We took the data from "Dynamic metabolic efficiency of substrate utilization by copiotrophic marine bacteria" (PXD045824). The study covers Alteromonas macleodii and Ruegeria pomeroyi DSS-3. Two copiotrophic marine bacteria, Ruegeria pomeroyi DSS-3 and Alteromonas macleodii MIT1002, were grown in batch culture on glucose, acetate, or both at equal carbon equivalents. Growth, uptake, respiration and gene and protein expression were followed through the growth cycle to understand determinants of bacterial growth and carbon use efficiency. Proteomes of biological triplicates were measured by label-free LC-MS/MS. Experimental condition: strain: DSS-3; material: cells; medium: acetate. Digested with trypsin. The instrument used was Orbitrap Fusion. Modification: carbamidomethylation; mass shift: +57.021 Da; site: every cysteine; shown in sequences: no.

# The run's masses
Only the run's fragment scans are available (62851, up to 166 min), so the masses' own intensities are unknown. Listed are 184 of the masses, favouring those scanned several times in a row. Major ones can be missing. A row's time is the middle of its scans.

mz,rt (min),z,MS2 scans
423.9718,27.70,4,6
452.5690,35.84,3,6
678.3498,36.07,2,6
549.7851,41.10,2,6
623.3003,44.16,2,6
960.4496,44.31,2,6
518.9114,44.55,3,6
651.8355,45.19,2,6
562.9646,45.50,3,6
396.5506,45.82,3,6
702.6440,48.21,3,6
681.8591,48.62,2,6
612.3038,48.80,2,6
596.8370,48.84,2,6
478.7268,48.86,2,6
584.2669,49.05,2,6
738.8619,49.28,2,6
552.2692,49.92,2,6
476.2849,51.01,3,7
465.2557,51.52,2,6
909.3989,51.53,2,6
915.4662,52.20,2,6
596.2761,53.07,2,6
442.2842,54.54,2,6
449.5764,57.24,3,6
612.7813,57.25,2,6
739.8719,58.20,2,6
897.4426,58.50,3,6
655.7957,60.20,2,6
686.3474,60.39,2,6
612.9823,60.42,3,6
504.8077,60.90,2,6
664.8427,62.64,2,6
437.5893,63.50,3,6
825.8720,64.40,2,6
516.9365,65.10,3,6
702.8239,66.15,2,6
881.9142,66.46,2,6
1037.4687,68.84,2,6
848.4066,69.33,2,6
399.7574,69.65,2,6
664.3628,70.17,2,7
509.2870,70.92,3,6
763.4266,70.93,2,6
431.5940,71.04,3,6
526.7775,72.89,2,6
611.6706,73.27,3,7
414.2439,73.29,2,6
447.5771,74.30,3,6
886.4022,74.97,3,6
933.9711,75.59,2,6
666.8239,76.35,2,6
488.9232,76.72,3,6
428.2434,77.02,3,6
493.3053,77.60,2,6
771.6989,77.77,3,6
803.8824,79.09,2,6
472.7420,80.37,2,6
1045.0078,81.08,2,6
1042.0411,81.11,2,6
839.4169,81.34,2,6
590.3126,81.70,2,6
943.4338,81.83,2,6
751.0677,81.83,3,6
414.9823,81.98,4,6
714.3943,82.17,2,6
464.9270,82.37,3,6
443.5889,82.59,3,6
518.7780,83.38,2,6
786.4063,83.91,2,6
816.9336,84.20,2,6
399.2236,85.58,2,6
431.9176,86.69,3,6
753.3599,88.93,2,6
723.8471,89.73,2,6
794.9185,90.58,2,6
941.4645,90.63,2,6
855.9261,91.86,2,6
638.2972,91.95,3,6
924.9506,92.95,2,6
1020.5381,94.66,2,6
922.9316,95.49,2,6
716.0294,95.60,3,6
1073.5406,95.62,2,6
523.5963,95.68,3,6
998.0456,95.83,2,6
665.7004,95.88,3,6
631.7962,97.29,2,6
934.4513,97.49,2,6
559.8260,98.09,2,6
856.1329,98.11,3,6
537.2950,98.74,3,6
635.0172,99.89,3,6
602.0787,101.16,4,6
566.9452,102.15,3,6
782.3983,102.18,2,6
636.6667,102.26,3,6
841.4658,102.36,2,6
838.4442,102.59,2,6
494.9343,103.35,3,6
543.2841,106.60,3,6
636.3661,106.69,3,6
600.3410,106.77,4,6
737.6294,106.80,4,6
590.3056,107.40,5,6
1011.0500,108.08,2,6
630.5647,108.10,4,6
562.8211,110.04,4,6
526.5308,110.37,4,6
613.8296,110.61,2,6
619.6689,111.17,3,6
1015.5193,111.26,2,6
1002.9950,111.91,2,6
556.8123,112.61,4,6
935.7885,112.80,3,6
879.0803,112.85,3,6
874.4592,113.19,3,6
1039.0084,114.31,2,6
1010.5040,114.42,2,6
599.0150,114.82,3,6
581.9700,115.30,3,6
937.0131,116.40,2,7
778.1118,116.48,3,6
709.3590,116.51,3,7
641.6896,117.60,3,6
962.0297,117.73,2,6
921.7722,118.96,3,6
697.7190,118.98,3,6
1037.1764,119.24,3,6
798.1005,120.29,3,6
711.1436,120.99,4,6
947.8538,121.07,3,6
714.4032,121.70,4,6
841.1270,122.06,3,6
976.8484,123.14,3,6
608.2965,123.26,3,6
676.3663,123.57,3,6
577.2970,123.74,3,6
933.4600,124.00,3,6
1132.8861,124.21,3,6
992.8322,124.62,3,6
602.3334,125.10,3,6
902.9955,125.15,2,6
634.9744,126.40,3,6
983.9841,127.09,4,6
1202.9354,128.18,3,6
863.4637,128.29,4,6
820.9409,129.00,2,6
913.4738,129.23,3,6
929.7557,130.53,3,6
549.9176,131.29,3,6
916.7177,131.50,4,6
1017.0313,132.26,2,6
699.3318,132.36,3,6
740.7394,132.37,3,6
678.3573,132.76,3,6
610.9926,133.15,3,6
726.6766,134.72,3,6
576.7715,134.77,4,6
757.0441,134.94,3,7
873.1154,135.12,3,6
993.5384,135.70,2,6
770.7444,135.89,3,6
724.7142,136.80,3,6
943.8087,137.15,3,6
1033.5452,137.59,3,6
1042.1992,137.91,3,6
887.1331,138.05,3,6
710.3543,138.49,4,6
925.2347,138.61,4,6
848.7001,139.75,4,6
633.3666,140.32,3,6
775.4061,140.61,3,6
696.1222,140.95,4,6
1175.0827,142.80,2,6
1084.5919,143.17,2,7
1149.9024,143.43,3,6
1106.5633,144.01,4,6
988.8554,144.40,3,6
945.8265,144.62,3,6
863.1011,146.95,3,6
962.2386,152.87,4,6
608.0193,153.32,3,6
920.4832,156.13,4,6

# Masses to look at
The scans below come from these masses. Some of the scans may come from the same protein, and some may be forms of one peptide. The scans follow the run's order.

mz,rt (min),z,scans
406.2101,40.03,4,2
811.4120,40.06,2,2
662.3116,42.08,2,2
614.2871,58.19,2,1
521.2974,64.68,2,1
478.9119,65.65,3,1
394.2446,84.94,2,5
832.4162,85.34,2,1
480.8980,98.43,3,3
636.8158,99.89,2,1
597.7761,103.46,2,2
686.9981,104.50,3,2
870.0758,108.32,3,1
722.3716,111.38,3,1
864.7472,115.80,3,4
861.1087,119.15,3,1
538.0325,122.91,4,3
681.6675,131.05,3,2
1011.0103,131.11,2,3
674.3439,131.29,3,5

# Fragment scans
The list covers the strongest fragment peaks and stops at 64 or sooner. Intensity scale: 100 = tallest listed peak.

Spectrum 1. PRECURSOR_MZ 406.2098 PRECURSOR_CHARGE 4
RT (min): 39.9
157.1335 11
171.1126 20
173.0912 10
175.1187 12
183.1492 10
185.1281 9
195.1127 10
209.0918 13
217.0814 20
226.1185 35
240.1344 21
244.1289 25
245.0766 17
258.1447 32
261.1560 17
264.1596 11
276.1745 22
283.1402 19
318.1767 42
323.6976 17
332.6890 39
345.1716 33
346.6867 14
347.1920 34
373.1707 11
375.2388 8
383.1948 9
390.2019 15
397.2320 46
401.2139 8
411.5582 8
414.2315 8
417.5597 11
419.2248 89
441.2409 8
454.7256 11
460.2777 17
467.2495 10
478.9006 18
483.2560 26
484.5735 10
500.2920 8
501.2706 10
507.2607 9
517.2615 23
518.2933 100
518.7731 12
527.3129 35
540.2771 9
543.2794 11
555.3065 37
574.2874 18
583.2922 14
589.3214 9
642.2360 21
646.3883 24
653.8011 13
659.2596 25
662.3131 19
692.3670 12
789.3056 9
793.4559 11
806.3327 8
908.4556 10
Putative IDs:
1. AVKDENGDFKVTGNK	99%
Ion assignments: {"518.2933": "y5", "419.2248": "y4", "397.2320": "y7²⁺", "318.1767": "y3", "258.1447": "VTG internal", "483.2560": "y9²⁺", "244.1289": "y2-NH3", "646.3883": "y6", "240.1344": "VTG-H2O internal", "171.1126": "b2", "217.0814": "DE-CO internal", "662.3131": "y12²⁺", "261.1560": "y2", "323.6976": "y6²⁺", "245.0766": "DE internal", "653.8011": "y12-NH3²⁺", "793.4559": "y7", "373.1707": "KDE internal", "543.2794": "b5", "501.2706": "y5-NH3", "484.5735": "y13³⁺", "540.2771": "y10²⁺", "401.2139": "y4-H2O", "414.2315": "b4", "375.2388": "FKV internal"}
Likely interfering peptide: GMRPIHSEKELAEK (4+), giving b3 345.1716, y3 347.1920, y4 460.2777, b5 555.3065, y5 589.3214, b6 692.3670

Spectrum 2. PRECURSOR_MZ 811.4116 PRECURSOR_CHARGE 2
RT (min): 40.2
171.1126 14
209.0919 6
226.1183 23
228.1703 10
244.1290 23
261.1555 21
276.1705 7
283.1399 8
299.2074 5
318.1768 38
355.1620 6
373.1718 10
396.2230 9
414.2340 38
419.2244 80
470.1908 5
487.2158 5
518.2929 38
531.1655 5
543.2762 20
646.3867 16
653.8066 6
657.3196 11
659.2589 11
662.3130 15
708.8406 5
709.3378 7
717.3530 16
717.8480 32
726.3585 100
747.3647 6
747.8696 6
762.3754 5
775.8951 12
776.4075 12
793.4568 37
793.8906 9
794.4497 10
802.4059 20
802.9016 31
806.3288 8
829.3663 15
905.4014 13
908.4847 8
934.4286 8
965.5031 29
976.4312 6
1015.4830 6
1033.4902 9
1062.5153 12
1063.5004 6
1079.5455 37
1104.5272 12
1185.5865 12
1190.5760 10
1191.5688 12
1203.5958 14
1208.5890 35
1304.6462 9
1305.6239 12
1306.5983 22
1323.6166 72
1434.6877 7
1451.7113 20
The same neutral mass as scan 1, in a different charge state and at about the same time. Shared peaks include scan 1's b5, y2, y3, y4, y5, y6, y7 and y12²⁺.
Putative IDs:
1. AVKDENGDFKVTGNK	99%
Ion assignments: {"726.3585": "y13²⁺", "419.2244": "y4", "1323.6166": "y12", "414.2340": "b4", "518.2929": "y5", "318.1768": "y3", "793.4568": "y7", "1079.5455": "y10", "1208.5890": "y11", "717.8480": "y13-NH3²⁺", "802.9016": "precursor-NH3²⁺", "965.5031": "y9", "244.1290": "y2-NH3", "1306.5983": "y12-NH3", "261.1555": "y2", "1451.7113": "y13", "802.4059": "precursor-H2O²⁺", "543.2762": "b5", "717.3530": "y13-H2O²⁺", "646.3867": "y6", "829.3663": "b8", "662.3130": "y12²⁺", "171.1126": "b2", "1203.5958": "b11", "1191.5688": "y11-NH3", "1185.5865": "b11-H2O", "775.8951": "y14²⁺", "1062.5153": "y10-NH3", "1104.5272": "b10", "657.3196": "b6", "373.1718": "KDE internal", "1190.5760": "y11-H2O", "228.1703": "VK internal", "1304.6462": "b12", "396.2230": "b4-H2O", "908.4847": "y8", "276.1705": "FK internal", "1434.6877": "y13-NH3", "976.4312": "b9", "355.1620": "KDE-H2O internal", "299.2074": "b3", "487.2158": "KDEN internal"}

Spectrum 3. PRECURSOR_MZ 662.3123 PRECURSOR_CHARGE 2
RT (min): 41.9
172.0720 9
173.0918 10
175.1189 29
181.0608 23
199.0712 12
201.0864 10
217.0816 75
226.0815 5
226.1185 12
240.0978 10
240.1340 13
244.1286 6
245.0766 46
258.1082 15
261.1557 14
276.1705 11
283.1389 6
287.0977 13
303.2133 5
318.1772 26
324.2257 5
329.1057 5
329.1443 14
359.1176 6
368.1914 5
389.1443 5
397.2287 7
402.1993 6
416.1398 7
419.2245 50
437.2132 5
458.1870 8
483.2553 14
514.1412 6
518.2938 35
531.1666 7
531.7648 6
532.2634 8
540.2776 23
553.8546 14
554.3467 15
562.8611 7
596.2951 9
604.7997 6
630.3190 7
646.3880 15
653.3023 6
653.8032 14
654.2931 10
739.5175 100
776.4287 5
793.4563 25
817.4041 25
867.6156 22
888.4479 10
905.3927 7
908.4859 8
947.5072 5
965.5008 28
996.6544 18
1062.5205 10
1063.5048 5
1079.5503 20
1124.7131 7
Compared with scan 2, the neutral mass is about 298.20 Da lighter. Shared peaks include scan 2's y3, y4, y5, y6, y7, y8, y9 and y10. Moved by the same mass: scan 2's b5 to 245.0766 (b2 here), b6 to 359.1176 (b3 here), b8 to 531.1666 (b5 here), b11 to 905.3927 (b8 here).
Putative IDs:
1. DENGDFKVTGNK	99%
Ion assignments: {"217.0816": "a2", "419.2245": "y4", "245.0766": "b2", "518.2938": "y5", "965.5008": "y9", "318.1772": "y3", "793.4563": "y7", "540.2776": "y10²⁺", "1079.5503": "y10", "646.3880": "y6", "261.1557": "y2", "653.8032": "precursor-NH3²⁺", "483.2553": "y9²⁺", "287.0977": "NGD internal", "276.1705": "FK internal", "1062.5205": "y10-NH3", "172.0720": "NG internal", "908.4859": "y8", "532.2634": "y10-NH3²⁺ 13C", "416.1398": "b4", "531.1666": "b5", "905.3927": "b8", "397.2287": "y7²⁺", "604.7997": "y11²⁺", "653.3023": "precursor-H2O²⁺", "514.1412": "b5-NH3", "531.7648": "y10-NH3²⁺", "402.1993": "y4-NH3", "359.1176": "b3", "244.1286": "y2-NH3", "776.4287": "y7-NH3"}

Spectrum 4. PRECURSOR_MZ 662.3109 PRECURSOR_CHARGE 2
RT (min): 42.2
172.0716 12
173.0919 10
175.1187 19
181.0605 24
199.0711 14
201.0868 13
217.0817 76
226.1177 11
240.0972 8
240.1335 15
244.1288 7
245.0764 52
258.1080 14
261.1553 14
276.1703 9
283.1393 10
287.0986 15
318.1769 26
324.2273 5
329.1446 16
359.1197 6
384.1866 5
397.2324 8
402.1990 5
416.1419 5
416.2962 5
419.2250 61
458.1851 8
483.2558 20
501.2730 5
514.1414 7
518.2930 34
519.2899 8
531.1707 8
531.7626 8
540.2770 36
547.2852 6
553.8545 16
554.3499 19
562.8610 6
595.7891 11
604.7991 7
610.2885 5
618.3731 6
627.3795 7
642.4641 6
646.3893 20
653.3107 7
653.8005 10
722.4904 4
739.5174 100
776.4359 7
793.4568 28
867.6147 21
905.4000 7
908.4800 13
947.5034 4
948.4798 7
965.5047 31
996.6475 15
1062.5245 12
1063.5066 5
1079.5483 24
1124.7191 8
Same precursor as scan 3 and at about the same time. Recurring here: that scan's y7, y7²⁺, y8, y9, y9²⁺, y10, y10²⁺ and y11²⁺.
Putative IDs:
1. DENGDFKVTGNK	99%
Ion assignments: {"217.0817": "a2", "419.2250": "y4", "245.0764": "b2", "540.2770": "y10²⁺", "518.2930": "y5", "965.5047": "y9", "793.4568": "y7", "318.1769": "y3", "1079.5483": "y10", "483.2558": "y9²⁺", "646.3893": "y6", "287.0986": "NGD internal", "261.1553": "y2", "908.4800": "y8", "1062.5245": "y10-NH3", "172.0716": "NG internal", "595.7891": "y11-H2O²⁺", "653.8005": "precursor-NH3²⁺", "276.1703": "FK internal", "531.7626": "y10-NH3²⁺", "531.1707": "b5", "397.2324": "y7²⁺", "604.7991": "y11²⁺", "653.3107": "precursor-H2O²⁺", "776.4359": "y7-NH3", "514.1414": "b5-NH3", "948.4798": "y9-NH3", "905.4000": "b8", "244.1288": "y2-NH3", "359.1197": "b3", "416.1419": "b4", "402.1990": "y4-NH3", "947.5034": "y9-H2O"}

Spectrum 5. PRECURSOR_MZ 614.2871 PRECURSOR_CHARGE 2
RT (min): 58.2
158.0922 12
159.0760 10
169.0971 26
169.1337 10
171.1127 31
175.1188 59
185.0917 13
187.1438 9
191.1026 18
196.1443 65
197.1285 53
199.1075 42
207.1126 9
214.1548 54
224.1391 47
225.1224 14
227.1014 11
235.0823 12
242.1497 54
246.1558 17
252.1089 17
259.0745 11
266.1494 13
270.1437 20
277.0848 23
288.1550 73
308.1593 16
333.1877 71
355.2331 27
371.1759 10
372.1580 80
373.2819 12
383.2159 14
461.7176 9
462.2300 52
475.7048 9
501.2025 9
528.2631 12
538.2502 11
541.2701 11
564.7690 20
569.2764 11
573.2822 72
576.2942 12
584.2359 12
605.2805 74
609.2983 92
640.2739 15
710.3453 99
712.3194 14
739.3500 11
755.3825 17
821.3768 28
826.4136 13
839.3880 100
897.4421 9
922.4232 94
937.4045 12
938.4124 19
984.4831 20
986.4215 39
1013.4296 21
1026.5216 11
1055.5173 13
Putative IDs:
1. QLM[Oxidation]ETFESAR	99%
Ion assignments: {"839.3880": "y7", "710.3453": "y6", "922.4232": "y8-CH4SO", "609.2983": "y5", "372.1580": "b3-NH3", "605.2805": "precursor-H2O²⁺", "333.1877": "y3", "175.1188": "y1", "214.1548": "a2", "242.1497": "b2", "462.2300": "y4", "224.1391": "b2-H2O", "986.4215": "y8", "821.3768": "y7-H2O", "277.0848": "M[Oxidation]E internal", "246.1558": "y2", "225.1224": "b2-NH3", "158.0922": "y1-NH3", "259.0745": "M[Oxidation]E-H2O internal", "159.0760": "SA internal", "371.1759": "b3-H2O", "501.2025": "b4-NH3"}

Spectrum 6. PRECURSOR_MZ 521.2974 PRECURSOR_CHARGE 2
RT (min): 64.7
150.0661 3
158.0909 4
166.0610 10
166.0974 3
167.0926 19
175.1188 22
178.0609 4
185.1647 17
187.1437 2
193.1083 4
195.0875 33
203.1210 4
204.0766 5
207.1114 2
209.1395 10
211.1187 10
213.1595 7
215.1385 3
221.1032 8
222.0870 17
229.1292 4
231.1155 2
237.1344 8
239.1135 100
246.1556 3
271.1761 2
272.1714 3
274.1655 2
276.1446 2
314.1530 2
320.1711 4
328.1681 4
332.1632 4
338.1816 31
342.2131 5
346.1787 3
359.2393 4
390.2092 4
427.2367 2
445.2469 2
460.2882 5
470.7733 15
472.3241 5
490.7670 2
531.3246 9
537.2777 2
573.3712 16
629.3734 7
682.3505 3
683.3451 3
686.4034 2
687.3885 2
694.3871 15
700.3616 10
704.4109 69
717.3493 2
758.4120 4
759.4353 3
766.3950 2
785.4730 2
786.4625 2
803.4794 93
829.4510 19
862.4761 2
Putative IDs:
1. THVMTLLAR	99%
Ion assignments: {"239.1135": "b2", "803.4794": "y7", "704.4109": "y6", "338.1816": "b3", "175.1188": "y1", "573.3712": "y5", "470.7733": "y8²⁺", "209.1395": "HV-CO internal", "211.1187": "a2", "221.1032": "b2-H2O", "237.1344": "HV internal", "342.2131": "y3-NH3", "472.3241": "y4", "158.0909": "y1-NH3", "320.1711": "b3-H2O", "328.1681": "MTL-H2O internal", "229.1292": "y2-NH3", "332.1632": "VMT internal", "203.1210": "VM-CO internal", "359.2393": "y3", "346.1787": "MTL internal", "246.1556": "y2", "215.1385": "TL internal", "187.1437": "TL-CO internal", "231.1155": "VM internal", "314.1530": "VMT-H2O internal", "445.2469": "VMTL internal", "687.3885": "y6-NH3", "785.4730": "y7-H2O", "686.4034": "y6-H2O"}
Likely interfering peptide: AGDTLKNPAYAATLR (3+), giving y4 460.2882, y5 531.3246, y6 694.3871, b7 700.3616, y8 862.4761

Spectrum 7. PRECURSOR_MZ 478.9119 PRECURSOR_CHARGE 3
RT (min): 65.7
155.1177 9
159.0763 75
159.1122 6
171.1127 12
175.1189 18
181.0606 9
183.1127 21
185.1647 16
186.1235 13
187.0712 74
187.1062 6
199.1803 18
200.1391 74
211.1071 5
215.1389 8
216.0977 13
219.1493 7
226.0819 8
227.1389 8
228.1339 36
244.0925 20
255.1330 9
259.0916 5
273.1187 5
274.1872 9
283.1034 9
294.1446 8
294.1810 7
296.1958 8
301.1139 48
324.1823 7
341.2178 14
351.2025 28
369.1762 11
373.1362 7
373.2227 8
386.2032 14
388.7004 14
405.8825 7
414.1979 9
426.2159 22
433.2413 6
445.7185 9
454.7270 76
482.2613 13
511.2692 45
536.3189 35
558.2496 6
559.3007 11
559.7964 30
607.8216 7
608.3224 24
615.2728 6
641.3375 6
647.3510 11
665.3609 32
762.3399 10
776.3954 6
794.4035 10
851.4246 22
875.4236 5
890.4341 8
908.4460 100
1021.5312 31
Putative IDs:
1. GENLLGGEEGKGFK	99%
Ion assignments: {"908.4460": "y9", "454.7270": "y9²⁺", "159.0763": "a2", "200.1391": "NL-CO internal", "187.0712": "b2", "301.1139": "b3", "511.2692": "y10²⁺", "228.1339": "NL internal", "536.3189": "y5", "665.3609": "y6", "1021.5312": "y10", "351.2025": "y3", "426.2159": "y8²⁺", "851.4246": "y8", "244.0925": "EN internal", "388.7004": "y7-H2O²⁺", "386.2032": "a4", "341.2178": "NLL internal", "216.0977": "EN-CO internal", "186.1235": "GK internal", "171.1127": "LG internal", "647.3510": "y6-H2O", "559.3007": "y11-NH3²⁺", "794.4035": "y7", "414.1979": "b4", "283.1034": "b3-H2O", "445.7185": "y9-H2O²⁺", "890.4341": "y9-H2O", "226.0819": "EN-H2O internal", "324.1823": "y6-H2O²⁺", "294.1810": "y2", "373.1362": "GGEE internal", "776.3954": "y7-H2O", "273.1187": "a3", "259.0916": "EE internal"}

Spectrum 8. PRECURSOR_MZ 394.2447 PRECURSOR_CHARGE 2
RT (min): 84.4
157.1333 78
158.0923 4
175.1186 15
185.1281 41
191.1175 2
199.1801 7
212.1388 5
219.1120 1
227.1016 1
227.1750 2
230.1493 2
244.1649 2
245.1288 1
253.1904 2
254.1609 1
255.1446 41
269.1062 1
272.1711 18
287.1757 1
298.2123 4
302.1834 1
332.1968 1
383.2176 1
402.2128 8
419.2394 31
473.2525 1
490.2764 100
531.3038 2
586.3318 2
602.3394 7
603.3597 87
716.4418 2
Putative IDs:
1. ALIAFPR	99%
Ion assignments: {"490.2764": "y4", "603.3597": "y5", "157.1333": "a2", "185.1281": "b2", "255.1446": "y2-NH3", "419.2394": "y3", "272.1711": "y2", "175.1186": "y1", "402.2128": "y3-NH3", "199.1801": "LI-CO internal", "298.2123": "b3", "158.0923": "y1-NH3", "227.1750": "LI internal", "716.4418": "y6", "191.1175": "AF-CO internal", "586.3318": "y5-NH3", "219.1120": "AF internal", "332.1968": "IAF internal", "245.1288": "FP internal", "302.1834": "y5²⁺", "473.2525": "y4-NH3", "254.1609": "y2-H2O"}

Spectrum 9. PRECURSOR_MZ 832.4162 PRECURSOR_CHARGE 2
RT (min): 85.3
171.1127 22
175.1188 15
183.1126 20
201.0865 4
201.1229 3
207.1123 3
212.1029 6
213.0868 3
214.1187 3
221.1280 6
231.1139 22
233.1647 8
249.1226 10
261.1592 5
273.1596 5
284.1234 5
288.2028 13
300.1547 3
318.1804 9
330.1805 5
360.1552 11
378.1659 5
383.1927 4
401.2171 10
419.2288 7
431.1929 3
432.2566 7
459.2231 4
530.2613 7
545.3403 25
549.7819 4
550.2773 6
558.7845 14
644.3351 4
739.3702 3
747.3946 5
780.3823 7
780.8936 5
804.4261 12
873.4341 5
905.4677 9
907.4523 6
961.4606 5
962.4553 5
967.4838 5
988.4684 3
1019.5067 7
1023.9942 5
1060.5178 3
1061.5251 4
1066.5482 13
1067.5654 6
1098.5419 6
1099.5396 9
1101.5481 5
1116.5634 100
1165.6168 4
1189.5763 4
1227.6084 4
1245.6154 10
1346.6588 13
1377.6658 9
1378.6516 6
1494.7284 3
Putative IDs:
1. AVFTEPNTGSDLGSLR	99%
Ion assignments: {"1116.5634": "y11", "545.3403": "y5", "231.1139": "FT-H2O internal", "171.1127": "b2", "183.1126": "SL-H2O internal", "175.1188": "y1", "558.7845": "y11²⁺", "288.2028": "y2", "1346.6588": "y13", "804.4261": "y8", "360.1552": "FTE-H2O internal", "249.1226": "FT internal", "401.2171": "b4-H2O", "1245.6154": "y12", "1099.5396": "y11-NH3", "905.4677": "y9", "318.1804": "b3", "1019.5067": "y10", "419.2288": "b4", "530.2613": "b5-H2O", "432.2566": "y4", "212.1029": "PN internal", "221.1280": "FT-CO internal", "550.2773": "y11-NH3²⁺", "378.1659": "FTE internal", "747.3946": "y7", "549.7819": "y11-H2O²⁺", "201.1229": "SL internal"}

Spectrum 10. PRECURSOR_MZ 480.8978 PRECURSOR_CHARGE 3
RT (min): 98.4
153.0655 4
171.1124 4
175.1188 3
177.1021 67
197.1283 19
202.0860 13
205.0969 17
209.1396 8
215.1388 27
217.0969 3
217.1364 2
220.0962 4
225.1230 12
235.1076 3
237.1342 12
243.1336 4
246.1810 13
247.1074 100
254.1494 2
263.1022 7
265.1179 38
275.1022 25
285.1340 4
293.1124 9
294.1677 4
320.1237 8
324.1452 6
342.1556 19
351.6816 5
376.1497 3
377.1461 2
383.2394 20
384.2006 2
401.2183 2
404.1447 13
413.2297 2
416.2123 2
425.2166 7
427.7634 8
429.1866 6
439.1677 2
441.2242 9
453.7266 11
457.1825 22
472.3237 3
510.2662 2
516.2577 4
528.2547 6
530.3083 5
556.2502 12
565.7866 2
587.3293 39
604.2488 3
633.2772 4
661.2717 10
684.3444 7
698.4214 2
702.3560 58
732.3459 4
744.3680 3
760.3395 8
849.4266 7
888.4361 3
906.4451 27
Putative IDs:
1. EYELGFDGFHVK	99%
Ion assignments: {"702.3560": "y6", "587.3293": "y5", "265.1179": "a2", "906.4451": "y8", "275.1022": "b2-H2O", "457.1825": "DGFH internal", "383.2394": "y3", "342.1556": "GFH internal", "404.1447": "b3-H2O", "246.1810": "y2", "453.7266": "y8²⁺", "441.2242": "GFHV internal", "293.1124": "b2", "320.1237": "GFD internal", "849.4266": "y7", "425.2166": "y7²⁺", "684.3444": "y6-H2O", "351.6816": "y6²⁺", "530.3083": "y4", "294.1677": "y5²⁺", "888.4361": "y8-H2O", "565.7866": "y10-H2O²⁺", "416.2123": "y7-H2O²⁺", "384.2006": "FHV internal", "377.1461": "GFDG internal", "510.2662": "y9²⁺"}
Likely interfering peptide: RMLDLDPEIALR (3+), giving y1 175.1188, y4 472.3237, b4 516.2577, y6 698.4214, b6 744.3680

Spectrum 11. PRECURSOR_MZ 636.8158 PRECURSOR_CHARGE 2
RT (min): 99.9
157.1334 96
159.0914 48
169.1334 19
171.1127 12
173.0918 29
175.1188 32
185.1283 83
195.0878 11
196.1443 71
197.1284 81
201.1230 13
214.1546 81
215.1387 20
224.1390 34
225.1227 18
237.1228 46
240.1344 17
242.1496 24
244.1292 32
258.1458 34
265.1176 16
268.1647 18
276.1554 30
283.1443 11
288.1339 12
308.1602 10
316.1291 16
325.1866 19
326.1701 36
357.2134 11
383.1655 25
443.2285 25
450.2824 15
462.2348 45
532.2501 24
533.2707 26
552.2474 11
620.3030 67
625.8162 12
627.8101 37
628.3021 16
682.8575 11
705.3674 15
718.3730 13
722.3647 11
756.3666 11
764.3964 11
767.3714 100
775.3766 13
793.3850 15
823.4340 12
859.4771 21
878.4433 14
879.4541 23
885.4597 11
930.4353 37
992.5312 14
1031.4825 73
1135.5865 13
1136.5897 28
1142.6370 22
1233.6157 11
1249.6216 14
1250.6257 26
Putative IDs:
1. QLTYFSAWEK	99%
Ion assignments: {"767.3714": "y6", "197.1284": "LT-H2O internal", "214.1546": "a2", "1031.4825": "y8", "620.3030": "y5", "159.0914": "imm. W", "237.1228": "TY-CO internal", "462.2348": "y3", "627.8101": "precursor-H2O²⁺", "930.4353": "y7", "326.1701": "b3-NH3", "224.1390": "b2-H2O", "258.1458": "y2-H2O", "276.1554": "y2", "533.2707": "y4", "242.1496": "b2", "215.1387": "LT internal", "325.1866": "b3-H2O", "225.1227": "b2-NH3", "628.3021": "precursor-NH3²⁺", "316.1291": "WE internal", "265.1176": "TY internal", "793.3850": "b7-H2O", "288.1339": "WE-CO internal"}

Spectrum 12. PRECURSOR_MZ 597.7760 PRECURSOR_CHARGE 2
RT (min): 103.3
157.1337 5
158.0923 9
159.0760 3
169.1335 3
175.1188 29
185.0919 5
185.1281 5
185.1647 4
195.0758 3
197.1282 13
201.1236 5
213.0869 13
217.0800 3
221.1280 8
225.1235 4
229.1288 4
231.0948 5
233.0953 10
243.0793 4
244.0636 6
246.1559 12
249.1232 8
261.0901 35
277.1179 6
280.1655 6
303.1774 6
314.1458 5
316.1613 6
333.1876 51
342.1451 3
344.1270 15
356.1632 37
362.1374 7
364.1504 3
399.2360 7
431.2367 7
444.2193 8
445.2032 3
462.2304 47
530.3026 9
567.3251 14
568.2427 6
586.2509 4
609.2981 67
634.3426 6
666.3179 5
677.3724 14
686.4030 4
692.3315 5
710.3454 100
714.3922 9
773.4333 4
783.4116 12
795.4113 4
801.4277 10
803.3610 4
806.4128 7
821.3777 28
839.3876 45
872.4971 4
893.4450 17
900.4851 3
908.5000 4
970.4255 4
Against scan 5, this peptide measures about 33.02 Da lighter. Shared peaks include that scan's y1, y2, y3, y4, y5, y6 and y7.
Putative IDs:
1. [Gln->pyro-Glu]-QLMETFESAR	99%
Ion assignments: {"710.3454": "y6", "609.2981": "y5", "333.1876": "y3", "462.2304": "y4", "839.3876": "y7", "356.1632": "b3", "261.0901": "ME internal", "175.1188": "y1", "821.3777": "y7-H2O", "344.1270": "MET-H2O internal", "213.0869": "ET-H2O internal", "197.1282": "a2", "246.1559": "y2", "233.0953": "ME-CO internal", "158.0923": "y1-NH3", "221.1280": "TF-CO internal", "444.2193": "y4-H2O", "249.1232": "TF internal", "362.1374": "MET internal", "568.2427": "b5-H2O", "277.1179": "FE internal", "316.1613": "y3-NH3", "692.3315": "y6-H2O", "231.0948": "ET internal", "229.1288": "y2-NH3", "225.1235": "b2", "243.0793": "ME-H2O internal", "586.2509": "b5", "970.4255": "y8", "217.0800": "ES internal", "159.0760": "SA internal", "364.1504": "FES internal", "445.2032": "y4-NH3"}

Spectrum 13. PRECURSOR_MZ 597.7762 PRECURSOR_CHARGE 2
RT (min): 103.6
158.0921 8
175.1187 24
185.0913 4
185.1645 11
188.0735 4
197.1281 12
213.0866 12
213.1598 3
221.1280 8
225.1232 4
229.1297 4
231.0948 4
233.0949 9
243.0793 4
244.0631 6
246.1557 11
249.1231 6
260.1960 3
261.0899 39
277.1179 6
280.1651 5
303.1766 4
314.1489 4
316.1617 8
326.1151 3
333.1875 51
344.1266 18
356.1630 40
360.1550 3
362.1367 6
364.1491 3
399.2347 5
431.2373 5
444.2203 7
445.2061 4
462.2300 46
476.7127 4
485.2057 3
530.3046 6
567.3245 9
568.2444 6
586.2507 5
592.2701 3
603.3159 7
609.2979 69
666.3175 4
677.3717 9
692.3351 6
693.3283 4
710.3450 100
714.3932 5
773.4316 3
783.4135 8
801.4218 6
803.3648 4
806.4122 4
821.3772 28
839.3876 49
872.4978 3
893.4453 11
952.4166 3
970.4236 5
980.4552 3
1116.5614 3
The same precursor as scan 12 and at about the same time. The peaks in common include scan 12's y1, y2, y3, y4, y5, y6, y7 and y8.
Putative IDs:
1. [Gln->pyro-Glu]-QLMETFESAR	99%
Ion assignments: {"710.3450": "y6", "609.2979": "y5", "333.1875": "y3", "839.3876": "y7", "462.2300": "y4", "356.1630": "b3", "261.0899": "ME internal", "821.3772": "y7-H2O", "175.1187": "y1", "344.1266": "MET-H2O internal", "213.0866": "ET-H2O internal", "197.1281": "a2", "246.1557": "y2", "233.0949": "ME-CO internal", "158.0921": "y1-NH3", "316.1617": "y3-NH3", "221.1280": "TF-CO internal", "444.2203": "y4-H2O", "362.1367": "MET internal", "568.2444": "b5-H2O", "692.3351": "y6-H2O", "249.1231": "TF internal", "277.1179": "FE internal", "586.2507": "b5", "970.4236": "y8", "229.1297": "y2-NH3", "225.1232": "b2", "243.0793": "ME-H2O internal", "231.0948": "ET internal", "445.2061": "y4-NH3", "476.7127": "y8-H2O²⁺", "952.4166": "y8-H2O", "485.2057": "b4", "592.2701": "y5-NH3", "364.1491": "FES internal"}

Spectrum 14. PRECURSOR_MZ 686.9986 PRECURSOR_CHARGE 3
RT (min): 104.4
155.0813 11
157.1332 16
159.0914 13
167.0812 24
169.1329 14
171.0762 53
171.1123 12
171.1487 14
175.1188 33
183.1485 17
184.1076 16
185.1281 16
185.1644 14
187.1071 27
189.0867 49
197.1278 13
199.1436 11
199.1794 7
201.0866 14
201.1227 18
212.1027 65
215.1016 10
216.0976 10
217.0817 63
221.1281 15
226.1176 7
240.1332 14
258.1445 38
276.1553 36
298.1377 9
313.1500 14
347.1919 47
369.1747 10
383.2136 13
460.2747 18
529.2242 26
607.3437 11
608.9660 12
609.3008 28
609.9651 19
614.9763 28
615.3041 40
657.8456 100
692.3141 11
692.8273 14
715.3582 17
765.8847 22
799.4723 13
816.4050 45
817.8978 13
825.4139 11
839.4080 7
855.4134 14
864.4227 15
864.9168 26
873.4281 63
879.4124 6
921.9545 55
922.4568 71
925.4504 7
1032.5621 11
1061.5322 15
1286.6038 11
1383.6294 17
Putative IDs:
1. TDPNTTDYRGLSMFLAEK	99%
Ion assignments: {"657.8456": "y11²⁺", "922.4568": "y16²⁺ 13C", "212.1027": "PN internal", "873.4281": "y15²⁺", "217.0817": "b2", "921.9545": "y16²⁺", "189.0867": "a2", "347.1919": "y3", "816.4050": "y14²⁺", "258.1445": "y2-H2O", "276.1553": "y2", "614.9763": "y16³⁺", "529.2242": "b5", "864.9168": "y15-NH3²⁺", "765.8847": "y13²⁺", "201.1227": "LS internal", "460.2747": "y4", "715.3582": "y12²⁺", "185.1281": "LA internal", "157.1332": "LA-CO internal", "184.1076": "PN-CO internal", "864.4227": "y15-H2O²⁺", "313.1500": "PNT internal", "201.0866": "AE internal", "171.1123": "GL internal", "825.4139": "y7", "607.3437": "y5", "216.0976": "NT internal"}

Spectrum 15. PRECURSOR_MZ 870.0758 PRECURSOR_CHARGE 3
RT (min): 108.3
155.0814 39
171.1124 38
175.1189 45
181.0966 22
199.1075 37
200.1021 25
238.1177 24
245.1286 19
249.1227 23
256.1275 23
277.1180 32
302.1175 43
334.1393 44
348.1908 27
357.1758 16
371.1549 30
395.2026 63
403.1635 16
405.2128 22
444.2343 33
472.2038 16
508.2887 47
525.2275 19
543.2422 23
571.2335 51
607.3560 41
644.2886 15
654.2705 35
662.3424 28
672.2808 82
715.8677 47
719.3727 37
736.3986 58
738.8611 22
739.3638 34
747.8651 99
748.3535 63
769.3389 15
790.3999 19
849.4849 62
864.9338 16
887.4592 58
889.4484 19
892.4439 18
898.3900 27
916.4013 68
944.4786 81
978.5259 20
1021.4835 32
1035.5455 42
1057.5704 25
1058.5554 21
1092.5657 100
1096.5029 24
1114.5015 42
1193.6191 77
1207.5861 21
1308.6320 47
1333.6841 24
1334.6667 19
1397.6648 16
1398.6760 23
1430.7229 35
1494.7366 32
Putative IDs:
1. TPGTDAEPFPTPGM[Oxidation]TGGEIEVLGYR	99%
Ion assignments: {"1092.5657": "y10", "747.8651": "y14²⁺", "672.2808": "b7", "1193.6191": "y11", "916.4013": "b9", "395.2026": "y3", "849.4849": "y7", "736.3986": "y6", "571.2335": "PGTDAE internal", "715.8677": "y14-CH4SO²⁺", "508.2887": "y4", "175.1189": "y1", "302.1175": "PGM[Oxidation] internal", "1035.5455": "y9", "1114.5015": "b11", "607.3560": "y5", "155.0814": "PG internal", "171.1124": "a2", "719.3727": "y6-NH3", "199.1075": "b2", "1430.7229": "y14-CH4SO", "654.2705": "b7-H2O", "739.3638": "y14-NH3²⁺", "1494.7366": "y14", "371.1549": "PGTD internal", "898.3900": "b9-H2O", "238.1177": "b3-H2O", "1096.5029": "b11-H2O", "256.1275": "b3", "543.2422": "b6", "1398.6760": "y13 13C", "181.0966": "b2-H2O", "738.8611": "y14-H2O²⁺", "978.5259": "y8", "245.1286": "PF internal", "525.2275": "b6-H2O", "403.1635": "TPGM[Oxidation] internal", "1397.6648": "y13", "472.2038": "b5", "357.1758": "b4", "644.2886": "a7", "769.3389": "b8"}

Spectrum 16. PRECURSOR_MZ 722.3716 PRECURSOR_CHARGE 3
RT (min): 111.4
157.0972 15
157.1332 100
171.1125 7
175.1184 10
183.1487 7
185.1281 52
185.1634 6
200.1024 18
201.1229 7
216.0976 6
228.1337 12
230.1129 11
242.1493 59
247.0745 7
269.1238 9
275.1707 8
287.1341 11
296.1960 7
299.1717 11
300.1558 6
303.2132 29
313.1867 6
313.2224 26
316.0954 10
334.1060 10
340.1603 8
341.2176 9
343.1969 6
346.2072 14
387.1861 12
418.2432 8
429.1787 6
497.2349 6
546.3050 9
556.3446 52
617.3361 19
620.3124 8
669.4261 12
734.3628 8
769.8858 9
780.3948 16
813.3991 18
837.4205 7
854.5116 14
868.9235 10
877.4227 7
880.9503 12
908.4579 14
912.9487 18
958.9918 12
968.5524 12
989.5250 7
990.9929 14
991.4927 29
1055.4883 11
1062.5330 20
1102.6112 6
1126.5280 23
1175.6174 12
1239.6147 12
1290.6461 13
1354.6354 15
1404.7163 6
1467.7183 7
Putative IDs:
1. AIGVAQSALDIAM[Oxidation]QYAQDRK	99%
Ion assignments: {"157.1332": "a2", "242.1493": "b3", "185.1281": "b2", "991.4927": "y8-CH4SO", "303.2132": "y2", "313.2224": "a4", "1126.5280": "y9", "1062.5330": "y9-CH4SO", "617.3361": "y5", "813.3991": "y14²⁺", "912.9487": "y16²⁺", "200.1024": "AQ internal", "780.3948": "y6", "157.0972": "GV internal", "1354.6354": "y11", "908.4579": "y7", "990.9929": "y18²⁺", "1290.6461": "y11-CH4SO", "228.1337": "GVA internal", "958.9918": "y18-CH4SO²⁺", "387.1861": "SALD internal", "1239.6147": "y10", "880.9503": "y16-CH4SO²⁺", "1175.6174": "y10-CH4SO", "299.1717": "VAQ internal", "1055.4883": "y8", "287.1341": "AQS internal", "868.9235": "y15-NH3²⁺", "769.8858": "y13²⁺", "269.1238": "AQS-H2O internal", "341.2176": "b4", "546.3050": "y4", "620.3124": "y10²⁺", "418.2432": "y3", "734.3628": "y12²⁺", "171.1125": "IG internal", "1467.7183": "y12", "877.4227": "y15²⁺", "216.0976": "QS internal", "300.1558": "ALD internal"}

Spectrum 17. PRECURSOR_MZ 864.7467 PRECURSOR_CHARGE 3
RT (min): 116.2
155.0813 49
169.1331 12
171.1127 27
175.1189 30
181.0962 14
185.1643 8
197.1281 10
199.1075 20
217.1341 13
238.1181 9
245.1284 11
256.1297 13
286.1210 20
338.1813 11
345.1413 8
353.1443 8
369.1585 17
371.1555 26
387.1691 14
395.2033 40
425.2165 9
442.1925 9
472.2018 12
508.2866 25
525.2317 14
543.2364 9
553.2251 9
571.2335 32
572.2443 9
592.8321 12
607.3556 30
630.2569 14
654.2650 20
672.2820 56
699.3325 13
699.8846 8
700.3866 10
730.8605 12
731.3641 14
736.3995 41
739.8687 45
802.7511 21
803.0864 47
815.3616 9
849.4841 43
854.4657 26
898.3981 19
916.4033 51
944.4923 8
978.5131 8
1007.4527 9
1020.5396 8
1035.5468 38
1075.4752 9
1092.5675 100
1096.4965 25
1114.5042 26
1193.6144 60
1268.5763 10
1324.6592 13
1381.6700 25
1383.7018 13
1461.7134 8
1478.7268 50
Compared with scan 15, this peptide measures about 15.99 Da lighter. Shared peaks include scan 15's y3, y4, y5, y6, y7, y9, y10 and y11. Moved by the same mass, divided by the ion's charge: that scan's y13 to 1381.6700, y14 to 1478.7268, y14²⁺ to 739.8687.
Putative IDs:
1. TPGTDAEPFPTPGMTGGEIEVLGYR	98%
Ion assignments: {"1092.5675": "y10", "1193.6144": "y11", "672.2820": "b7", "916.4033": "b9", "1478.7268": "y14", "155.0813": "PG internal", "739.8687": "y14²⁺", "849.4841": "y7", "736.3995": "y6", "395.2033": "y3", "1035.5468": "y9", "571.2335": "PGTDAE internal", "607.3556": "y5", "175.1189": "y1", "171.1127": "a2", "371.1555": "PGTD internal", "1114.5042": "b11", "1381.6700": "y13", "508.2866": "y4", "1096.4965": "b11-H2O", "286.1210": "PGM internal", "199.1075": "b2", "898.3981": "b9-H2O", "181.0962": "b2-H2O", "731.3641": "y14-H2O²⁺ 13C", "525.2317": "b6-H2O", "387.1691": "TPGM internal", "217.1341": "PF-CO internal", "256.1297": "b3", "1324.6592": "y12", "472.2018": "b5", "730.8605": "y14-H2O²⁺", "245.1284": "PF internal", "338.1813": "y2", "1268.5763": "b13", "442.1925": "PGTDA internal", "543.2364": "b6", "238.1181": "b3-H2O", "345.1413": "GTDA internal", "1461.7134": "y14-NH3"}

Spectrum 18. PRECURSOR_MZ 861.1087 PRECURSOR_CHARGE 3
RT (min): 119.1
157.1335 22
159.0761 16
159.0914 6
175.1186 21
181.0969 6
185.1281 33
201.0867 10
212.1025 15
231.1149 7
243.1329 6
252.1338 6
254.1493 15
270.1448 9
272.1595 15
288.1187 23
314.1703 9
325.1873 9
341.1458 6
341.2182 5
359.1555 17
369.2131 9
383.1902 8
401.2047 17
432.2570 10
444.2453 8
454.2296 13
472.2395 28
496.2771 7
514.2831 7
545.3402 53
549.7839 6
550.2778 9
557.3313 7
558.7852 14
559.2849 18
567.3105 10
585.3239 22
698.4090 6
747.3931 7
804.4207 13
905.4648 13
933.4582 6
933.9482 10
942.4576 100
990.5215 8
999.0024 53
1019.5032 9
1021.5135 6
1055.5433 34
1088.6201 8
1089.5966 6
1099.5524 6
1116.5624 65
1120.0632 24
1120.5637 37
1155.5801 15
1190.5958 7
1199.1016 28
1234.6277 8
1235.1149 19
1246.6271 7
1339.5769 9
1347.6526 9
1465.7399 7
Against scan 9, the neutral mass is about 917.49 Da heavier. The peaks in common include scan 9's y4, y5, y7, y8, y9, y10, y11 and y11²⁺.
Putative IDs:
1. IASAEILPTAVFTEPNTGSDLGSLR with a sodium ion in place of a proton (+21.982 Da) (unlocalised)	90%
Ion assignments: {"942.4576": "y18²⁺", "1116.5624": "y11", "999.0024": "y19²⁺", "545.3402": "y5", "1120.5637": "y21²⁺ 13C", "1055.5433": "y20²⁺", "185.1281": "b2", "1199.1016": "y23²⁺", "472.2395": "b5", "1120.0632": "y21²⁺", "288.1187": "SAE internal", "585.3239": "b6", "157.1335": "a2", "175.1186": "y1", "559.2849": "y11²⁺ 13C", "401.2047": "SAEI internal", "359.1555": "ASAE internal", "159.0761": "AS internal", "254.1493": "b3-H2O", "212.1025": "PN internal", "272.1595": "b3", "1155.5801": "y22²⁺", "558.7852": "y11²⁺", "454.2296": "b5-H2O", "804.4207": "y8", "905.4648": "y9", "933.9482": "y18-NH3²⁺", "432.2570": "y4", "201.0867": "AE internal", "567.3105": "b6-H2O", "325.1873": "b4-H2O", "1019.5032": "y10", "270.1448": "PTA internal", "314.1703": "AEI internal", "369.2131": "PTAV internal", "550.2778": "y11-NH3²⁺", "444.2453": "a5", "1465.7399": "b14", "557.3313": "a6", "747.3931": "y7", "243.1329": "EI internal", "698.4090": "b7", "549.7839": "y11-H2O²⁺", "252.1338": "PTA-H2O internal", "933.4582": "y18-H2O²⁺"}

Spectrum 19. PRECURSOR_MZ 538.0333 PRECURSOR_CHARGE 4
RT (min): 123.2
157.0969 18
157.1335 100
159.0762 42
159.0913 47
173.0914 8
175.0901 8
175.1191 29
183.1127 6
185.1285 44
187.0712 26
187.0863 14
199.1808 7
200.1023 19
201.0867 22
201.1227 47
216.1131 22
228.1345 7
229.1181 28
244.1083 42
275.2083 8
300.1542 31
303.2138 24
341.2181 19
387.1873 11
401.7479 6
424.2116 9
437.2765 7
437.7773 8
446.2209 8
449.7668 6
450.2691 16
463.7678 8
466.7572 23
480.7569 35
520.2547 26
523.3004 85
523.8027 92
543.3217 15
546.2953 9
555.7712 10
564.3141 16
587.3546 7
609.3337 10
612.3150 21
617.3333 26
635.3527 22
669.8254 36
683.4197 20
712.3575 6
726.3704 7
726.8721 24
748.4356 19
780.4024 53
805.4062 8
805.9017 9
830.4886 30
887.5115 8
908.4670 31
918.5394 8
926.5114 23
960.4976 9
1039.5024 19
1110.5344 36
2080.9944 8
Relative to scan 16, this peptide measures about 15.99 Da lighter. Shared peaks include scan 16's b2, b4, y2, y4, y5, y6 and y7. Moved by the same mass, divided by the ion's charge: that scan's y8 to 1039.5024, y9 to 1110.5344, y10²⁺ to 612.3150, y12²⁺ to 726.3704, y14²⁺ to 805.4062.
Putative IDs:
1. AIGVAQSALDIAMQYAQDRK	99%
Ion assignments: {"157.1335": "a2", "780.4024": "y6", "185.1285": "b2", "1110.5344": "y9", "669.8254": "y11²⁺", "300.1542": "ALD internal", "908.4670": "y7", "520.2547": "y8²⁺", "617.3333": "y5", "303.2138": "y2", "612.3150": "y10²⁺", "1039.5024": "y8", "341.2181": "b4", "387.1873": "SALD internal", "609.3337": "b7-H2O", "555.7712": "y9²⁺", "805.9017": "y14²⁺ 13C", "546.2953": "y4", "805.4062": "y14²⁺", "446.2209": "y7-NH3²⁺", "726.3704": "y12²⁺", "228.1345": "GVA internal"}

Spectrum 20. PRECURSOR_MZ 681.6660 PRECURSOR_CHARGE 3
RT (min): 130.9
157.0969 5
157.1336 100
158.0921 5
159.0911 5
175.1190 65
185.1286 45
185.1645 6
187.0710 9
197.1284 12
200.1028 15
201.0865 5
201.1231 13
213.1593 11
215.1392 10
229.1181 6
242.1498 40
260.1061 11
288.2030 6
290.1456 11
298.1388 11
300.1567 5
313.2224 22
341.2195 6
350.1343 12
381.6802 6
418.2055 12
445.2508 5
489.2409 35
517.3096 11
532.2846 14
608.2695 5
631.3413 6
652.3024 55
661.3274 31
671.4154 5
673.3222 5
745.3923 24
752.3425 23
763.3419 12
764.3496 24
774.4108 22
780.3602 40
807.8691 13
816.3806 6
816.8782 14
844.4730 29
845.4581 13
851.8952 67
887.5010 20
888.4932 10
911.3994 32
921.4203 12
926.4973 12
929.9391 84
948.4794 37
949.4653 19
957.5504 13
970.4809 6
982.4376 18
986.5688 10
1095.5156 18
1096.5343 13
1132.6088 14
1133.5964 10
Compared with scan 19, the neutral mass is about 106.13 Da lighter. The peaks in common include scan 19's b2 and b4. Shifted by that mass, divided by the ion's charge: scan 19's y12²⁺ to 673.3222 (y11²⁺ here), y14²⁺ to 752.3425 (y13²⁺ here).
Putative IDs:
1. AIGVAQSALDIAMQYAQDR with a sodium ion in place of a proton (+21.982 Da); the site is not settled	90%
Ion assignments: {"157.1336": "a2", "929.9391": "y17²⁺", "851.8952": "y15²⁺", "175.1190": "y1", "652.3024": "y5", "185.1286": "b2", "242.1498": "b3", "780.3602": "y6", "948.4794": "b10", "489.2409": "y4", "911.3994": "y7", "752.3425": "y13²⁺", "313.2224": "a4", "1095.5156": "y9", "982.4376": "y8", "200.1028": "AQ internal", "1132.6088": "b12", "807.8691": "y14-NH3²⁺", "418.2055": "y3", "763.3419": "y6-NH3", "921.4203": "y17-NH3²⁺", "290.1456": "y2", "260.1061": "MQ internal", "816.3806": "y14²⁺", "381.6802": "y6-H2O²⁺", "341.2195": "b4", "608.2695": "y10-NH3²⁺", "673.3222": "y11²⁺", "158.0921": "y1-NH3", "157.0969": "GV internal"}

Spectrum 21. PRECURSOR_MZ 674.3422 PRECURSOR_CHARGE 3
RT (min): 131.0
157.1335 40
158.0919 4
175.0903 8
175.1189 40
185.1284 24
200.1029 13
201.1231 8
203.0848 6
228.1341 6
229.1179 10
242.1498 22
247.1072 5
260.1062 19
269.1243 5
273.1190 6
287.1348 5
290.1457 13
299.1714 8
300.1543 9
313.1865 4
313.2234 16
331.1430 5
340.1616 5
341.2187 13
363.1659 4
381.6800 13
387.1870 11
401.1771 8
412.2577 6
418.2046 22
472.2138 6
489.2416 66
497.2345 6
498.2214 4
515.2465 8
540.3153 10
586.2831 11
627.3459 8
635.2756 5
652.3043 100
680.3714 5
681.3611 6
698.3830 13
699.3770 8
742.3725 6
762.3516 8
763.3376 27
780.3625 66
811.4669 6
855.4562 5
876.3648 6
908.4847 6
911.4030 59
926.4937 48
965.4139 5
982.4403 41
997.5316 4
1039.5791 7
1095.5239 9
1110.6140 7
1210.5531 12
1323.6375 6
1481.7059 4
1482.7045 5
Against scan 20, this peptide measures about 21.97 Da lighter. Recurring here: that scan's y2, y3, y4, y5, y6, y7, y8 and y9. Moved by the same mass: scan 20's b10 to 926.4937, b12 to 1110.6140.
Putative IDs:
1. AIGVAQSALDIAMQYAQDR	99%
Ion assignments: {"652.3043": "y5", "489.2416": "y4", "780.3625": "y6", "911.4030": "y7", "926.4937": "b10", "982.4403": "y8", "175.1189": "y1", "157.1335": "a2", "763.3376": "y6-NH3", "185.1284": "b2", "418.2046": "y3", "242.1498": "b3", "260.1062": "MQ internal", "313.2234": "a4", "200.1029": "AQ internal", "290.1457": "y2", "381.6800": "y6-H2O²⁺", "341.2187": "b4", "698.3830": "b8", "1210.5531": "y10", "387.1870": "SALD internal", "229.1179": "LD internal", "540.3153": "b6", "300.1543": "ALD internal", "1095.5239": "y9", "175.0903": "AM-CO internal", "627.3459": "b7", "762.3516": "y6-H2O", "401.1771": "y3-NH3", "201.1231": "LD-CO internal", "299.1714": "VAQ internal", "1039.5791": "b11", "1110.6140": "b12", "811.4669": "b9", "228.1341": "GVA internal", "412.2577": "b5", "472.2138": "y4-NH3", "203.0848": "AM internal", "908.4847": "b10-H2O", "1323.6375": "y11", "273.1190": "y2-NH3", "681.3611": "b8-NH3", "287.1348": "AQS internal", "680.3714": "b8-H2O", "965.4139": "y8-NH3", "635.2756": "y5-NH3", "269.1243": "AQS-H2O internal", "331.1430": "AMQ internal", "1482.7045": "y13 13C", "363.1659": "QYA internal", "1481.7059": "y13", "158.0919": "y1-NH3"}

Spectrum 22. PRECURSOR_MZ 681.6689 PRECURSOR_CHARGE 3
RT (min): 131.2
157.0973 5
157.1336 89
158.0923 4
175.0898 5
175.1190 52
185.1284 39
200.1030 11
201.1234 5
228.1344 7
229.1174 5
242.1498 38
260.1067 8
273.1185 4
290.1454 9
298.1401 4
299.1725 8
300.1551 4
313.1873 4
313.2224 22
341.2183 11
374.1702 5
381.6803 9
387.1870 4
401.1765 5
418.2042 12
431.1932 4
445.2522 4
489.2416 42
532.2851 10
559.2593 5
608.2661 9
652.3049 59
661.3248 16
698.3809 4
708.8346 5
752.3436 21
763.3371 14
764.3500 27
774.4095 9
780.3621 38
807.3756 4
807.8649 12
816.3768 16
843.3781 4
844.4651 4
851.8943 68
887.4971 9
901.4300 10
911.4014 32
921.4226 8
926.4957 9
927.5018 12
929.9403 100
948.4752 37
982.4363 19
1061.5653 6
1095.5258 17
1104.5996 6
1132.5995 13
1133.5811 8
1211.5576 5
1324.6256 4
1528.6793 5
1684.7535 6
The same precursor as scan 20 and at about the same time. The peaks in common include scan 20's y6, y7, y8, y9, y13²⁺, y14²⁺, y15²⁺ and y17²⁺.
Putative IDs:
1. AIGVAQSALDIAMQYAQDR and a sodium ion in place of a proton (+21.982 Da), position not fixed by the fragments	90%
Ion assignments: {"929.9403": "y17²⁺", "157.1336": "a2", "851.8943": "y15²⁺", "652.3049": "y5", "175.1190": "y1", "489.2416": "y4", "185.1284": "b2", "242.1498": "b3", "780.3621": "y6", "948.4752": "b10", "911.4014": "y7", "313.2224": "a4", "752.3436": "y13²⁺", "982.4363": "y8", "1095.5258": "y9", "816.3768": "y14²⁺", "763.3371": "y6-NH3", "1132.5995": "b12", "807.8649": "y14-NH3²⁺", "418.2042": "y3", "200.1030": "AQ internal", "341.2183": "b4", "901.4300": "y16²⁺", "381.6803": "y6-H2O²⁺", "290.1454": "y2", "921.4226": "y17-NH3²⁺", "260.1067": "MQ internal", "299.1725": "VAQ internal", "228.1344": "GVA internal", "1061.5653": "b11", "1104.5996": "a12", "708.8346": "y12²⁺", "401.1765": "y3-NH3", "157.0973": "GV internal", "843.3781": "y15-NH3²⁺", "273.1185": "y2-NH3", "698.3809": "b8", "807.3756": "y14-H2O²⁺", "158.0923": "y1-NH3"}

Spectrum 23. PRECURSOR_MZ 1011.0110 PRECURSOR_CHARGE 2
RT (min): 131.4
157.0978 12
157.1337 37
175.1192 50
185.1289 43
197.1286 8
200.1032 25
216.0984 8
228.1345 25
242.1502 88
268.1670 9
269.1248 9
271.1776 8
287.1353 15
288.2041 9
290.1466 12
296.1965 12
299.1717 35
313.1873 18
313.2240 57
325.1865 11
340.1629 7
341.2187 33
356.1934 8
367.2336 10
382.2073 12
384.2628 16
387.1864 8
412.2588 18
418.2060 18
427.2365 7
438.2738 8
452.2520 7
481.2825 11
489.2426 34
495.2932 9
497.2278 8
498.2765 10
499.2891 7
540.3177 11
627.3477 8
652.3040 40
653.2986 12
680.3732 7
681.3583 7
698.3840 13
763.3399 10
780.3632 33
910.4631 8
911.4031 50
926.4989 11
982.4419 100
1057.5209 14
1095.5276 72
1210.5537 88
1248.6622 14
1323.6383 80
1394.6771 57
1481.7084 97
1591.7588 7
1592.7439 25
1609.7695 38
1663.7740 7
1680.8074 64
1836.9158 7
The same neutral mass as scan 21, in a different charge state and at about the same time. Shared peaks include that scan's y5, y6, y7, y8, y9, y10, y11 and y13.
Putative IDs:
1. AIGVAQSALDIAMQYAQDR	99%
Ion assignments: {"982.4419": "y8", "1481.7084": "y13", "242.1502": "b3", "1210.5537": "y10", "1323.6383": "y11", "1095.5276": "y9", "1680.8074": "y15", "1394.6771": "y12", "313.2240": "a4", "175.1192": "y1", "911.4031": "y7", "185.1289": "b2", "652.3040": "y5", "1609.7695": "y14", "157.1337": "a2", "299.1717": "VAQ internal", "489.2426": "y4", "341.2187": "b4", "780.3632": "y6", "200.1032": "AQ internal", "1592.7439": "y14-NH3", "228.1345": "GVA internal", "412.2588": "b5", "418.2060": "y3", "384.2628": "a5", "287.1353": "AQS internal", "698.3840": "b8", "290.1466": "y2", "157.0978": "GV internal", "540.3177": "b6", "926.4989": "b10", "763.3399": "y6-NH3", "269.1248": "AQS-H2O internal", "387.1864": "SALD internal", "627.3477": "b7", "216.0984": "QS internal", "356.1934": "GVAQ internal", "1591.7588": "y14-H2O", "680.3732": "b8-H2O", "681.3583": "b8-NH3", "1663.7740": "y15-NH3"}

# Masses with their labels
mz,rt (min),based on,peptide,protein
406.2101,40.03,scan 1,AVKDENGDFKVTGNK,Isobutyryl-CoA dehydrogenase (Q5LVK7)
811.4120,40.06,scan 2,AVKDENGDFKVTGNK,Isobutyryl-CoA dehydrogenase (Q5LVK7)
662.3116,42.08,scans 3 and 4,DENGDFKVTGNK,Isobutyryl-CoA dehydrogenase (Q5LVK7)
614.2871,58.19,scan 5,QLM[Oxidation]ETFESAR,Isobutyryl-CoA dehydrogenase (Q5LVK7)
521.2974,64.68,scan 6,THVMTLLAR,Isobutyryl-CoA dehydrogenase (Q5LVK7)
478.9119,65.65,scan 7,GENLLGGEEGKGFK,Isobutyryl-CoA dehydrogenase (Q5LVK7)
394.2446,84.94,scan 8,ALIAFPR,Isobutyryl-CoA dehydrogenase (Q5LVK7)
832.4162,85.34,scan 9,AVFTEPNTGSDLGSLR,Isobutyryl-CoA dehydrogenase (Q5LVK7)
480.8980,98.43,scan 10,EYELGFDGFHVK,Isobutyryl-CoA dehydrogenase (Q5LVK7)
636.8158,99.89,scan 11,QLTYFSAWEK,Isobutyryl-CoA dehydrogenase (Q5LVK7)
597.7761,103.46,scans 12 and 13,[Gln->pyro-Glu]-QLMETFESAR,Isobutyryl-CoA dehydrogenase (Q5LVK7)
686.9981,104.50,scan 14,TDPNTTDYRGLSMFLAEK,Isobutyryl-CoA dehydrogenase (Q5LVK7)
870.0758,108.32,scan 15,TPGTDAEPFPTPGM[Oxidation]TGGEIEVLGYR,Isobutyryl-CoA dehydrogenase (Q5LVK7)
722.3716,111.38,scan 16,AIGVAQSALDIAM[Oxidation]QYAQDRK,Isobutyryl-CoA dehydrogenase (Q5LVK7)
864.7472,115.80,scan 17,TPGTDAEPFPTPGMTGGEIEVLGYR,Isobutyryl-CoA dehydrogenase (Q5LVK7)
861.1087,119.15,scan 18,"IASAEILPTAVFTEPNTGSDLGSLR and a sodium ion in place of a proton (+21.982 Da), position not fixed by the fragments",Isobutyryl-CoA dehydrogenase (Q5LVK7)
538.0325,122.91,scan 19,AIGVAQSALDIAMQYAQDRK,Isobutyryl-CoA dehydrogenase (Q5LVK7)
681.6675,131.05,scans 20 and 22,AIGVAQSALDIAMQYAQDR + a sodium ion in place of a proton (+21.982 Da) (site open),Isobutyryl-CoA dehydrogenase (Q5LVK7)
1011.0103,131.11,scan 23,AIGVAQSALDIAMQYAQDR,Isobutyryl-CoA dehydrogenase (Q5LVK7)
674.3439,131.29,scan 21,AIGVAQSALDIAMQYAQDR,Isobutyryl-CoA dehydrogenase (Q5LVK7)

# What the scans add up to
- Scans 1, 2, 3, 4, 5, 6, 7, 8, 9, 10, 11, 12, 13, 14, 15, 16, 17, 18, 19, 20, 21, 22 and 23: 14 peptides of Isobutyryl-CoA dehydrogenase (SPO0693, Q5LVK7). These scans cover residues 288-312, 315-329, 338-389, 393-428, 435-454, 459-465 and 482-491 of its 564 residues.